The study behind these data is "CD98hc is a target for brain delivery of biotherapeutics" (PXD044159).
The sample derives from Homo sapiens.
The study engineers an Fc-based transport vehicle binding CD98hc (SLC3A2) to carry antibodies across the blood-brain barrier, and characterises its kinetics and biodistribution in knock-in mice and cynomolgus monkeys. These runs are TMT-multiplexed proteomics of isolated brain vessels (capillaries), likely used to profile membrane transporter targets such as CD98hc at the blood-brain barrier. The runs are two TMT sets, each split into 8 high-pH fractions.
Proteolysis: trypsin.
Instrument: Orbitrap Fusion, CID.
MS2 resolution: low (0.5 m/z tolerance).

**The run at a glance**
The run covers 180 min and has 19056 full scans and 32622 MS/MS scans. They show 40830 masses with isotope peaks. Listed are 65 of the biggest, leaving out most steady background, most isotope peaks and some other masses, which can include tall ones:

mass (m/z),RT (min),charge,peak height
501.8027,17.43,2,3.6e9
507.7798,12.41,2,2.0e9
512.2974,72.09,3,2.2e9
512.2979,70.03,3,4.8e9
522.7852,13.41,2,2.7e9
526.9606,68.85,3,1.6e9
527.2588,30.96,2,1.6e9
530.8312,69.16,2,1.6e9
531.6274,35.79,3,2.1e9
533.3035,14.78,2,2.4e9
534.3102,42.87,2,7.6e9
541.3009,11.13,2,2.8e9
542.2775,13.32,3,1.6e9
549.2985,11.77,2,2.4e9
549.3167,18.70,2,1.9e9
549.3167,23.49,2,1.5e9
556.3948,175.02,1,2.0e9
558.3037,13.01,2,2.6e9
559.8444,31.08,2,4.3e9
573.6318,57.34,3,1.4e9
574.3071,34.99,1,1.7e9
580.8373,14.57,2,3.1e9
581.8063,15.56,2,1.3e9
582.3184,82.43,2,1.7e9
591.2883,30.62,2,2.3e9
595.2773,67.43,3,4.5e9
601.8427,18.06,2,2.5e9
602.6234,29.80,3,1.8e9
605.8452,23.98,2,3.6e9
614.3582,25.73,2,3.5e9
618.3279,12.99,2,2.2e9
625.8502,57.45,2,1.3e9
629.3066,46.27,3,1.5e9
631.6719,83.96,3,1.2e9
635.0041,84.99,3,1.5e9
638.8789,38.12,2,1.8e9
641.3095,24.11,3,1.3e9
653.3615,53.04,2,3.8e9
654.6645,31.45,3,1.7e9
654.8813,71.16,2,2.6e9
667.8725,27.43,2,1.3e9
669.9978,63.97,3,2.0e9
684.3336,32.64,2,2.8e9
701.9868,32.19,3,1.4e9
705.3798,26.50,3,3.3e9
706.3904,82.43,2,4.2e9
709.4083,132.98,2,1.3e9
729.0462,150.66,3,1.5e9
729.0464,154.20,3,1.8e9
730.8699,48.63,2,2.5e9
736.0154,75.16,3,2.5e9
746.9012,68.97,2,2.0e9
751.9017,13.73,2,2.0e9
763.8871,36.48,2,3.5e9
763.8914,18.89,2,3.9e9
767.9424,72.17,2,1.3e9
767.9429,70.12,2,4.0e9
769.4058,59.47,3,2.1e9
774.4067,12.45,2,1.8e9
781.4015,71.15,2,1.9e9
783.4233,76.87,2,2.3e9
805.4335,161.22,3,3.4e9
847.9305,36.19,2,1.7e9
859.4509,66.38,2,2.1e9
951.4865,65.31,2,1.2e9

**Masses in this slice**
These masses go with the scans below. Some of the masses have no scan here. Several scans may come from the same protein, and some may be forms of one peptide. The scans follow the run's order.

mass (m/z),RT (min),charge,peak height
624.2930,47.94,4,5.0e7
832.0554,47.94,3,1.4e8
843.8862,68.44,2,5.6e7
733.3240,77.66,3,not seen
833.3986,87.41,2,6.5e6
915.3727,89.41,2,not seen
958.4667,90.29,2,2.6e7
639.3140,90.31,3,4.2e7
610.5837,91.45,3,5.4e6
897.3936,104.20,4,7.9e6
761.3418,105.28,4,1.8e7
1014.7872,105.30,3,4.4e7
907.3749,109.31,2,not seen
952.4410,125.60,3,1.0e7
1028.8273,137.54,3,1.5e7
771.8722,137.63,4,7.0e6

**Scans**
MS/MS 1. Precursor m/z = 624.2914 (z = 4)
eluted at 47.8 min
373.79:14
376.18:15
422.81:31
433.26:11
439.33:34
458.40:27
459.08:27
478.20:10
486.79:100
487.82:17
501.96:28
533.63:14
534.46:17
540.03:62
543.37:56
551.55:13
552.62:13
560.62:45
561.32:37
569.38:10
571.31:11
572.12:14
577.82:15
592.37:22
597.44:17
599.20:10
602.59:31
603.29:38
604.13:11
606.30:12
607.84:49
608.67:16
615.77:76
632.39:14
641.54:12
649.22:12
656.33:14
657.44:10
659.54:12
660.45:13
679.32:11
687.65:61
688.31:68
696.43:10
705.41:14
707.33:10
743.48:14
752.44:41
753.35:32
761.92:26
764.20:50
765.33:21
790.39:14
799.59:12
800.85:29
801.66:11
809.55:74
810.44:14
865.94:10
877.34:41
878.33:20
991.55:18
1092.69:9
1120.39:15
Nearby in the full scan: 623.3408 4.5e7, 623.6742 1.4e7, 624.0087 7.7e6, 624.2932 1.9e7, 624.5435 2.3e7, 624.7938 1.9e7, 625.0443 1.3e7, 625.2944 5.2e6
Proposed peptides: {"(tmt)-TGC(cam)TDINEC(cam)EIGAHNC(cam)GK(tmt)": "99%"}
Labelled peaks:
mz,ion
376.18,y1
422.81,y5 2+
433.26,y2
458.40,y6 2+
486.79,y7 2+
540.03,y12 3+
543.37,y8 2+
577.82,y13 3+
607.84,y9 2+
649.22,b4
688.31,y10 2+
705.41,b10 2+
707.33,y4
752.44,y11 2+
761.92,b11 2+
764.20,b5
765.33,b5 isotope
790.39,b12 2+
809.55,y12 2+
865.94,y13 2+
877.34,b6
878.33,b6 isotope
991.55,b7
1120.39,b8

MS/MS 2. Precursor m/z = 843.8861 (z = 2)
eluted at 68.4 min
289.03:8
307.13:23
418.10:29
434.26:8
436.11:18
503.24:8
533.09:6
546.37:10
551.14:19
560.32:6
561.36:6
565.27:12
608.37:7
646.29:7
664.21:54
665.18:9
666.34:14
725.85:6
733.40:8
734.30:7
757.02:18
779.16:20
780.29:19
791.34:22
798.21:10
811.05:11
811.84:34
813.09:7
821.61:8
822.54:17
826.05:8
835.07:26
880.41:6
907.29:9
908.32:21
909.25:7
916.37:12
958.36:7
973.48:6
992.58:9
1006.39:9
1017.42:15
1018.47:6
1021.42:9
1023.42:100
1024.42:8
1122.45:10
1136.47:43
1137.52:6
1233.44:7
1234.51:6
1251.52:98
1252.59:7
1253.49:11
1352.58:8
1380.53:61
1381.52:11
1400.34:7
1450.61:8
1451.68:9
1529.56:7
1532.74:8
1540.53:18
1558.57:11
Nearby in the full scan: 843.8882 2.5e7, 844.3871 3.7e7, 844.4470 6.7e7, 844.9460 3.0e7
Proposed peptides: {"GFMTNGADIDEC(cam)K(tmt)": "30%", "another sequence or form": "70%"}
Labelled peaks:
mz,ion
533.09,b5-H2O
551.14,b5
608.37,b6
835.07,p-H2O 2+
907.29,b9
1136.47,y8
1137.52,y8 isotope
1233.44,y9-NH3
1234.51,y9-NH3 isotope

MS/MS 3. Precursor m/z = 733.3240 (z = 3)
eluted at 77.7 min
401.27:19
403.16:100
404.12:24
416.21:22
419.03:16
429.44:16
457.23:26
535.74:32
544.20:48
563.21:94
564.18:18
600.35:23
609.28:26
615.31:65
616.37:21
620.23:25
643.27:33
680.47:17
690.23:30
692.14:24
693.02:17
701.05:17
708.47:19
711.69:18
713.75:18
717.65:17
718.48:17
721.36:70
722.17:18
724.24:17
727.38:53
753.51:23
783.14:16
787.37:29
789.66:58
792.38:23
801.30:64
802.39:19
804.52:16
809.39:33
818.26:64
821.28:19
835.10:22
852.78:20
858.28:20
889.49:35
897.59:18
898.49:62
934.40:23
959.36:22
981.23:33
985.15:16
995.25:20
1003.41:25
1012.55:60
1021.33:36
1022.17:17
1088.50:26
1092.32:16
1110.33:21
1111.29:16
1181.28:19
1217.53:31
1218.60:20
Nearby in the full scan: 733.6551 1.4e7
Proposed peptides: {"(tmt)-SVGAAWGTEEC(cam)EEC(cam)PMR": "99%"}
Labelled peaks:
mz,ion
403.16,y3
404.12,y3 isotope
416.21,b2
535.74,b9-H2O 2+
544.20,b4
563.21,y4
564.18,y4 isotope
600.35,b10-H2O 2+
609.28,b10 2+
615.31,b5
616.37,b5 isotope
620.23,y9 2+
680.47,b11-H2O 2+
692.14,y5
727.38,p-H2O 3+
792.38,y12 2+
801.30,b6
802.39,b6 isotope
809.39,b13-H2O 2+
818.26,b13 2+
821.28,y6
889.49,b14-H2O 2+
898.49,b14 2+
981.23,y7
1003.41,b16-H2O 2+
1012.55,b16 2+
1088.50,b9
1110.33,y8
1111.29,y8 isotope
1217.53,b10
1218.60,b10 isotope

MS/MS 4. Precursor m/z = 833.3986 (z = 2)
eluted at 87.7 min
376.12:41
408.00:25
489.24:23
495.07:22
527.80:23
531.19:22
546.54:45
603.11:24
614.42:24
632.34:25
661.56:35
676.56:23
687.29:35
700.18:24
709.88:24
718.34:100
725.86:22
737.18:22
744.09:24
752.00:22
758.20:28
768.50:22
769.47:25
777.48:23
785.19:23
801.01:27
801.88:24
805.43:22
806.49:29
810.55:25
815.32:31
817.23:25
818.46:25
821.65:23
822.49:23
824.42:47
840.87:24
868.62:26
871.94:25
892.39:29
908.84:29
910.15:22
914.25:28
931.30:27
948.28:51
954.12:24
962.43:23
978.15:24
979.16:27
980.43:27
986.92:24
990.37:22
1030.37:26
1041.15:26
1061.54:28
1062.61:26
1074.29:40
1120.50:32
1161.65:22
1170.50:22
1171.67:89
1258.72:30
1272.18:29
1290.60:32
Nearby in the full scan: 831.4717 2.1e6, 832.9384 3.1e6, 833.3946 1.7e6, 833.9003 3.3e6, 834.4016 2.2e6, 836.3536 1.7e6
Proposed peptides: {"C(cam)SC(cam)SPGWIGDGIK(tmt)": "99%"}
Labelled peaks:
mz,ion
376.12,y1
408.00,b3
489.24,y2
495.07,b4
546.54,y3
661.56,y4
709.88,y11 2+
718.34,y5
817.23,b7-H2O
824.42,p-H2O 2+
948.28,b8
1074.29,y8
1120.50,b10
1171.67,y9
1258.72,y10
1290.60,b12

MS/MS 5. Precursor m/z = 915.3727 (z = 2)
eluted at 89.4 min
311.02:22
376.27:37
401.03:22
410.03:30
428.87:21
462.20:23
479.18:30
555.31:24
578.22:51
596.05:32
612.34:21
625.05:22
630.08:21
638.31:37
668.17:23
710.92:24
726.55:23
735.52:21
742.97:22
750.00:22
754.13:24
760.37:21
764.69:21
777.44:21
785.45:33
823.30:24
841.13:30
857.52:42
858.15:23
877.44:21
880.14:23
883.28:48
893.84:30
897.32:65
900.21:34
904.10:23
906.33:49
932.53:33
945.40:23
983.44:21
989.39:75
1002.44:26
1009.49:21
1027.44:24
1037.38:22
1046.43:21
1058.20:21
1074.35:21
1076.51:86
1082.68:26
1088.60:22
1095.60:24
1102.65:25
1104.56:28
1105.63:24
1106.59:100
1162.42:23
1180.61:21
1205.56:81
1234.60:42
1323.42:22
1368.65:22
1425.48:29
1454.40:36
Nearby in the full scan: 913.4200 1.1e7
Proposed peptides: {"C(cam)DEGYESGFM(ox)MMK(tmt)": "98%"}
Labelled peaks:
mz,ion
376.27,y1
462.20,b4
625.05,b5
638.31,y3
754.13,b6
785.45,y4
823.30,b7-H2O
841.13,b7
880.14,b8-H2O
906.33,p-H2O 2+
932.53,y5
989.39,y6
1027.44,b9-H2O
1076.51,y7
1205.56,y8
1323.42,b11
1368.65,y9
1425.48,y10
1454.40,b12

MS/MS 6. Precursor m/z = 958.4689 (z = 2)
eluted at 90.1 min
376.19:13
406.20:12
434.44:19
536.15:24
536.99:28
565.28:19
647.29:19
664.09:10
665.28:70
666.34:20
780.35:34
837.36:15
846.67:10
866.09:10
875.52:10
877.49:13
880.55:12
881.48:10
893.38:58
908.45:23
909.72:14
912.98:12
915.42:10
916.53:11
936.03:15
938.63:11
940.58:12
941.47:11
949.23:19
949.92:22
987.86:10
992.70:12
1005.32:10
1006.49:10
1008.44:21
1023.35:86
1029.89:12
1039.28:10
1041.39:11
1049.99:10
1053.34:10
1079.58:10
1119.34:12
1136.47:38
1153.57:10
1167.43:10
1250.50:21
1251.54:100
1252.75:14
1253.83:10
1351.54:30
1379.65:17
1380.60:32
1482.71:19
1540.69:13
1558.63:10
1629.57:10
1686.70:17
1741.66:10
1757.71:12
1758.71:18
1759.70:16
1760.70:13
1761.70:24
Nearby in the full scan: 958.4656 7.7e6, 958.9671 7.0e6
Proposed peptides: {"(tmt)-GFMTNGADIDEC(cam)K(tmt)": "99%"}
Labelled peaks:
mz,ion
376.19,y1
406.20,a2
536.15,y2
565.28,b3
647.29,y3-H2O
665.28,y3
666.34,b4
780.35,y4 or b5
837.36,b6
893.38,y5
908.45,b7
1006.49,b8-NH3
1008.44,y6
1023.35,b8
1079.58,y7
1136.47,y8
1250.50,y9
1251.54,b10
1351.54,y10
1380.60,b11
1482.71,y11
1540.69,b12
1629.57,y12

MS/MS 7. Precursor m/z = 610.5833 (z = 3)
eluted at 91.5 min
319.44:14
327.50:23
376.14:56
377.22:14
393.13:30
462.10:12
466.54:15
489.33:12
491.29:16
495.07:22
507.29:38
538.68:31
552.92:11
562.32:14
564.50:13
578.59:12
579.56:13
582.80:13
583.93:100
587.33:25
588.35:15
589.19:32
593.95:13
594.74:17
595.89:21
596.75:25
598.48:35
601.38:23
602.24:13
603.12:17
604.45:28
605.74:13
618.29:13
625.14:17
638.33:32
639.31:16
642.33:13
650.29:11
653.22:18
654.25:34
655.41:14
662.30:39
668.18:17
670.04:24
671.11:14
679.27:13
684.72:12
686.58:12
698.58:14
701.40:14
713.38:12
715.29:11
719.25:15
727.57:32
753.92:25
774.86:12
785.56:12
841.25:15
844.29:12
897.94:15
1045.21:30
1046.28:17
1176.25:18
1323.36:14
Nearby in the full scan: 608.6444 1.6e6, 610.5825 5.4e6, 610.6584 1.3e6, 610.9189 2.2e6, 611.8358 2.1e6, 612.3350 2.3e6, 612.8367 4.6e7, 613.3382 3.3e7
Same neutral mass as scan 5, at another charge, but 2 min later. Shared peaks include scan 5's b4, b5, b6, b7, b11, y1 and y3.
Proposed peptides: {"C(cam)DEGYESGFM(ox)MMK(tmt)": "50%", "C(cam)DEGYESGFMM(ox)MK(tmt)": "45%"}
The doubt is over which residue is modified.
Labelled peaks, assuming the first:
mz,ion
376.14,y1
377.22,y1 isotope
393.13,y4 2+
462.10,b4
495.07,y6 2+
507.29,y2
538.68,y7 2+
596.75,b10 2+
603.12,y8 2+
625.14,b5
638.33,y3
639.31,y3 isotope
653.22,b11-H2O 2+
662.30,b11 2+
684.72,y9 2+
713.38,y10 2+
727.57,b12 2+
753.92,b6
841.25,b7
1045.21,b9
1046.28,b9 isotope
1323.36,b11

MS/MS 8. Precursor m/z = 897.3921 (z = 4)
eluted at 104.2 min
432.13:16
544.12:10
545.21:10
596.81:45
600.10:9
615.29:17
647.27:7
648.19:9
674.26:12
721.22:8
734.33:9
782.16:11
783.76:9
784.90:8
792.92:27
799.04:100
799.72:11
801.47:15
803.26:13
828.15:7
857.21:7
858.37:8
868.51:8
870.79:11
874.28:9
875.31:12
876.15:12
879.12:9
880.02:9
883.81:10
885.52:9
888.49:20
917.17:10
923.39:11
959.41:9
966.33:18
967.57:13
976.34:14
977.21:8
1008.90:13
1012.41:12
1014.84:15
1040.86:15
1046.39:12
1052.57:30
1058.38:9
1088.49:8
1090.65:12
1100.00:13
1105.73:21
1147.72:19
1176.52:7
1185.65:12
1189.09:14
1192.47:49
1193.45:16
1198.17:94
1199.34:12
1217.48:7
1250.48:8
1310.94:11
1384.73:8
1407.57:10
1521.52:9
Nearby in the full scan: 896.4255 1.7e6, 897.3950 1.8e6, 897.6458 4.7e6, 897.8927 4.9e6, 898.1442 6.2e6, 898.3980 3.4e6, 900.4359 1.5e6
Compared with scan 3, the neutral mass is about 1388.59 Da heavier. Recurring here: scan 3's b4, b5, b6, b9, b10 and b16 2+.
Proposed peptides: {"(tmt)-SVGAAWGTEEC(cam)EEC(cam)PMRNTPEYEELC(cam)PR": "99%"}
Labelled peaks:
mz,ion
432.13,y3
544.12,b4
545.21,y4
596.81,y9 2+
615.29,b5
647.27,y10 2+
674.26,y5
801.47,b6
803.26,y6
858.37,b7
959.41,b8
966.33,y7
976.34,y15 2+
1012.41,b16 2+
1040.86,y16 2+
1088.49,b9
1090.65,b17 2+
1105.73,y17 2+
1147.72,b18 2+
1176.52,y18-H2O 2+
1185.65,y18 2+
1189.09,b19-H2O 2+
1192.47,y9
1193.45,y9 isotope
1198.17,b19 2+
1217.48,b10
1250.48,y19 2+
1310.94,b21 2+
1384.73,y22-H2O 2+
1407.57,y11
1521.52,b24 2+

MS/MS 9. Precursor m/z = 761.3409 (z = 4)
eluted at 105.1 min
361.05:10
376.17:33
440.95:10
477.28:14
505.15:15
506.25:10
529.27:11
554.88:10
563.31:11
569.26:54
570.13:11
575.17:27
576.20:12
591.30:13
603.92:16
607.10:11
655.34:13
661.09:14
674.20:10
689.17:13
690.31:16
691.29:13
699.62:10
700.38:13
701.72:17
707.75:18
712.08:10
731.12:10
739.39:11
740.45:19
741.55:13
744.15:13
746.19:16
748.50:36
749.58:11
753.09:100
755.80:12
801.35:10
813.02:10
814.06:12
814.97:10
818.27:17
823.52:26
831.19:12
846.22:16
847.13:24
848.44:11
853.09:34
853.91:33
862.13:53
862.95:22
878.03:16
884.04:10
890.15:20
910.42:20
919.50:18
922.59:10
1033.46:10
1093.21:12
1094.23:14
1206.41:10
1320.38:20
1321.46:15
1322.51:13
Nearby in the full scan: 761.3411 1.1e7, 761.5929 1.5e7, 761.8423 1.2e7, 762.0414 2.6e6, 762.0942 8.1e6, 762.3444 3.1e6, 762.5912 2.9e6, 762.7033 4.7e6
Proposed peptides: {"TC(cam)VDVNEC(cam)DLNPNIC(cam)LSGTC(cam)ENTK(tmt)": "99%"}
Labelled peaks:
mz,ion
361.05,b3
376.17,y1
477.28,y2
563.31,y8 2+
575.17,b5
576.20,b5 isotope
591.30,y3
689.17,b6
818.27,b7
853.09,y13-H2O 2+
862.13,y13 2+
1093.21,b9
1206.41,b10
1320.38,b11
1321.46,b11 isotope

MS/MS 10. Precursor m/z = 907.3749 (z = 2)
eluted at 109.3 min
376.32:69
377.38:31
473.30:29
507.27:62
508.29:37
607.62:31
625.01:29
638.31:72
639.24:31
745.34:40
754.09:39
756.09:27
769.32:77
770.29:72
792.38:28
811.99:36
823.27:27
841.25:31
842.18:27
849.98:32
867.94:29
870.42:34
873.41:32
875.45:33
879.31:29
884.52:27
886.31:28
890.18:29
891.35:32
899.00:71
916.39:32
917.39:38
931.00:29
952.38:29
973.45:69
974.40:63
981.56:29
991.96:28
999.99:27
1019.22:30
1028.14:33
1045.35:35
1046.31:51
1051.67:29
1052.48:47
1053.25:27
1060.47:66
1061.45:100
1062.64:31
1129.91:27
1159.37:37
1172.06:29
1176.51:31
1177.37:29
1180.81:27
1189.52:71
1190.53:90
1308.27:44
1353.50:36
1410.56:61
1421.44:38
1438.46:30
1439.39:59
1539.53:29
Compared with scan 5, the neutral mass is about 16.00 Da lighter. Recurring here: that scan's b5, b6, b7, y1 and y3. Shifted by that mass: that scan's b12 to 1438.46, y4 to 769.32, y5 to 916.39, y6 to 973.45, y7 to 1060.47.
Proposed peptides: {"C(cam)DEGYESGFMMMK(tmt)": "99%"}
Labelled peaks:
mz,ion
376.32,y1
507.27,y2
625.01,b5
638.31,y3
639.24,y3 isotope
754.09,b6
769.32,y4
823.27,b7-H2O
841.25,b7
916.39,y5
973.45,y6
1045.35,b9
1060.47,y7
1176.51,b10
1189.52,y8
1438.46,b12

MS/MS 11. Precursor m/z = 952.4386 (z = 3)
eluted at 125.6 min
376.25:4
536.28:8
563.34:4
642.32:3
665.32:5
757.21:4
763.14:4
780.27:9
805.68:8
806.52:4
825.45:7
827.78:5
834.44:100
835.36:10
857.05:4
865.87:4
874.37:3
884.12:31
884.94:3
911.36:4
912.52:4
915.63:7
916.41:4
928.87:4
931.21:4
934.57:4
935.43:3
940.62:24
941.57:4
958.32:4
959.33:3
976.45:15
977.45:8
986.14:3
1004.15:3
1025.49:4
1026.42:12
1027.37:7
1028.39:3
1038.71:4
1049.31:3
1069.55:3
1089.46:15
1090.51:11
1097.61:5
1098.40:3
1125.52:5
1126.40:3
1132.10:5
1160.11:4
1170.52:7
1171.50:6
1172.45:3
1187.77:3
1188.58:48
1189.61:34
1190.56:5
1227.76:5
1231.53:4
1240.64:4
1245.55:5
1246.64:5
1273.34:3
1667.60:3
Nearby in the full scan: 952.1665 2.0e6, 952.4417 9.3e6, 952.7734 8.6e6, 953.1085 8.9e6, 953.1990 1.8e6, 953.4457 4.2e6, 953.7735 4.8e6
Proposed peptides: {"QIC(cam)PYGSGIIVGPDDSAVDMDEC(cam)K(tmt)": "99%"}
Labelled peaks:
mz,ion
376.25,y1
536.28,y2
563.34,y7 2+
642.32,y9 2+
665.32,y3
780.27,y4
805.68,y12 2+
834.44,y13 2+
865.87,b17 2+
884.12,y14 2+
911.36,y5
940.62,y15 2+
958.32,b9-H2O
976.45,b9
977.45,b9 isotope
1025.49,y17 2+
1026.42,y6
1027.37,y6 isotope
1089.46,b10
1090.51,b10 isotope
1097.61,y19 2+
1125.52,y7
1126.40,y7 isotope
1188.58,b11
1189.61,b11 isotope
1231.53,b23-H2O 2+
1240.64,b23 2+
1245.55,b12
1246.64,b12 isotope
1667.60,y13

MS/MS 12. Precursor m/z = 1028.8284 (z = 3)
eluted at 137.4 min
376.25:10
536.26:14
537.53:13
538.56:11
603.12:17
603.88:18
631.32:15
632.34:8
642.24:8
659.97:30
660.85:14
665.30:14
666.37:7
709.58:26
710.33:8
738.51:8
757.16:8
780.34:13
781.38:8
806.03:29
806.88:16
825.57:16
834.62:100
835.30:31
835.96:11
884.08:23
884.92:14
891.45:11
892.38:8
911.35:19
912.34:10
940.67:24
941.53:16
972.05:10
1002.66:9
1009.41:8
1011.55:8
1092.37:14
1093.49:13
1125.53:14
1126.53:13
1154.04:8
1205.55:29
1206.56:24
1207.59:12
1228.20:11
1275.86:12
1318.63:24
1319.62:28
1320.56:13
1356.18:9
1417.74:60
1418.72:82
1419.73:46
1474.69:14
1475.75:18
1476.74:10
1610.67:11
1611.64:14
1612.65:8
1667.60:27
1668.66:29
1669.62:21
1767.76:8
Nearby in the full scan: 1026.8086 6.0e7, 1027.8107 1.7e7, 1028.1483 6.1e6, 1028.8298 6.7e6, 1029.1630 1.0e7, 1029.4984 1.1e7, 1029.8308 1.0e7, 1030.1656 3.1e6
Compared with scan 11, this peptide measures about 229.17 Da heavier. Shared peaks include scan 11's y5, y7, y9 2+, y12 2+, y13, y13 2+, y14 2+ and y15 2+. Moved by the same mass: scan 11's b9 to 1205.55, b10 to 1318.63, b11 to 1417.74, b12 to 1474.69.
Proposed peptides: {"(tmt)-QIC(cam)PYGSGIIVGPDDSAVDMDEC(cam)K(tmt)": "99%"}
Labelled peaks:
mz,ion
376.25,y1
536.26,y2
631.32,b3
632.34,b3 isotope
642.24,y9 2+
659.97,b10 2+
665.30,y3
666.37,y3 isotope
757.16,y11 2+
780.34,y4
781.38,y4 isotope
806.03,y12 2+
834.62,y13 2+
835.30,b14-H2O 2+
884.08,y14 2+
891.45,b5
911.35,y5
912.34,y5 isotope
940.67,y15 2+
1009.41,y6-NH3
1092.37,b8
1125.53,y7
1205.55,b9
1206.56,b9 isotope
1318.63,b10
1417.74,b11
1474.69,b12
1610.67,y12
1667.60,y13
1668.66,y13 isotope

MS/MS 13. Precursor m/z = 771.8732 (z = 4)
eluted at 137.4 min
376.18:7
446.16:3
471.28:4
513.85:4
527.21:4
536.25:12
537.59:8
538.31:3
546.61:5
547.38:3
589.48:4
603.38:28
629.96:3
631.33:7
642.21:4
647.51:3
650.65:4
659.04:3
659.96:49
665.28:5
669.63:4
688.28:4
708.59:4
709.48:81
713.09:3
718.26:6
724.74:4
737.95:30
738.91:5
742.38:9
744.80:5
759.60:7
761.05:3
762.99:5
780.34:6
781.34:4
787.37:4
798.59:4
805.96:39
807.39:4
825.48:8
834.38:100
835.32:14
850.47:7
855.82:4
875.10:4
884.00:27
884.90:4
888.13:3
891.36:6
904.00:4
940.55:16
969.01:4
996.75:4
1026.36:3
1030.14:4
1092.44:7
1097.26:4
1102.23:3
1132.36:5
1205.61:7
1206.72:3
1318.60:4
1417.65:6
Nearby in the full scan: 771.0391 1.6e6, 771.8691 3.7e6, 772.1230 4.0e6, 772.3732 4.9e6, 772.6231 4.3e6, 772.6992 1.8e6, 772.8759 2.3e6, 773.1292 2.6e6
The same neutral mass as scan 12, in a different charge state and at about the same time. Recurring here: that scan's y2, y3, y4, y9 2+, y12 2+, y13 2+, y14 2+ and y15 2+.
Proposed peptides: {"(tmt)-QIC(cam)PYGSGIIVGPDDSAVDMDEC(cam)K(tmt)": "99%"}
Labelled peaks:
mz,ion
376.18,y1
471.28,b2
536.25,y2
603.38,a3 or b9 2+
631.33,b3
642.21,y9 2+
659.96,b10 2+
665.28,y3
709.48,b11 2+
737.95,b12 2+
780.34,y4
781.34,y4 isotope
805.96,y12 2+
834.38,y13 2+
884.00,y14 2+
891.36,b5
940.55,y15 2+
1026.36,y6
1030.14,b18 2+
1092.44,b8
1205.61,b9
1206.72,b9 isotope
1318.60,b10
1417.65,b11

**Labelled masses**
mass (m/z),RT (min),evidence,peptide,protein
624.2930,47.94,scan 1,(tmt)-TGC(cam)TDINEC(cam)EIGAHNC(cam)GK(tmt),FBN1
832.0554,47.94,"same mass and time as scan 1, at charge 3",(tmt)-TGC(cam)TDINEC(cam)EIGAHNC(cam)GK(tmt),FBN1
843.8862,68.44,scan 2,GFMTNGADIDEC(cam)K(tmt) (only a guess),"FBN1, if the peptide is right"
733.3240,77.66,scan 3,(tmt)-SVGAAWGTEEC(cam)EEC(cam)PMR,FBN1
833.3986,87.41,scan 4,C(cam)SC(cam)SPGWIGDGIK(tmt),FBN1
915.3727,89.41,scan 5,C(cam)DEGYESGFM(ox)MMK(tmt),FBN1
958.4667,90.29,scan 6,(tmt)-GFMTNGADIDEC(cam)K(tmt),FBN1
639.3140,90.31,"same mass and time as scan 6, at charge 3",(tmt)-GFMTNGADIDEC(cam)K(tmt),FBN1
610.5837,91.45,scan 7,C(cam)DEGYESGFM(ox)MMK(tmt) (site uncertain),FBN1
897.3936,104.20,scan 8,(tmt)-SVGAAWGTEEC(cam)EEC(cam)PMRNTPEYEELC(cam)PR,FBN1
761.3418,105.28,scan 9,TC(cam)VDVNEC(cam)DLNPNIC(cam)LSGTC(cam)ENTK(tmt),FBN1
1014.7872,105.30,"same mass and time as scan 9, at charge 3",TC(cam)VDVNEC(cam)DLNPNIC(cam)LSGTC(cam)ENTK(tmt),FBN1
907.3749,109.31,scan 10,C(cam)DEGYESGFMMMK(tmt),FBN1
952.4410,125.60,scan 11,QIC(cam)PYGSGIIVGPDDSAVDMDEC(cam)K(tmt),FBN1
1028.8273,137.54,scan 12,(tmt)-QIC(cam)PYGSGIIVGPDDSAVDMDEC(cam)K(tmt),FBN1
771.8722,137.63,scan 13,(tmt)-QIC(cam)PYGSGIIVGPDDSAVDMDEC(cam)K(tmt),FBN1

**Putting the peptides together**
- Scans 1, 3, 4, 5, 6, 7, 8, 9, 10, 11, 12 and 13: 8 peptides of Fibrillin-1 (FBN1, P35555). These scans cover residues 983-1010, 1097-1109, 1277-1300, 1318-1335, 1348-1360, 2109-2132 and 2395-2407 of its 2871 residues. Scan 2 may belong here too.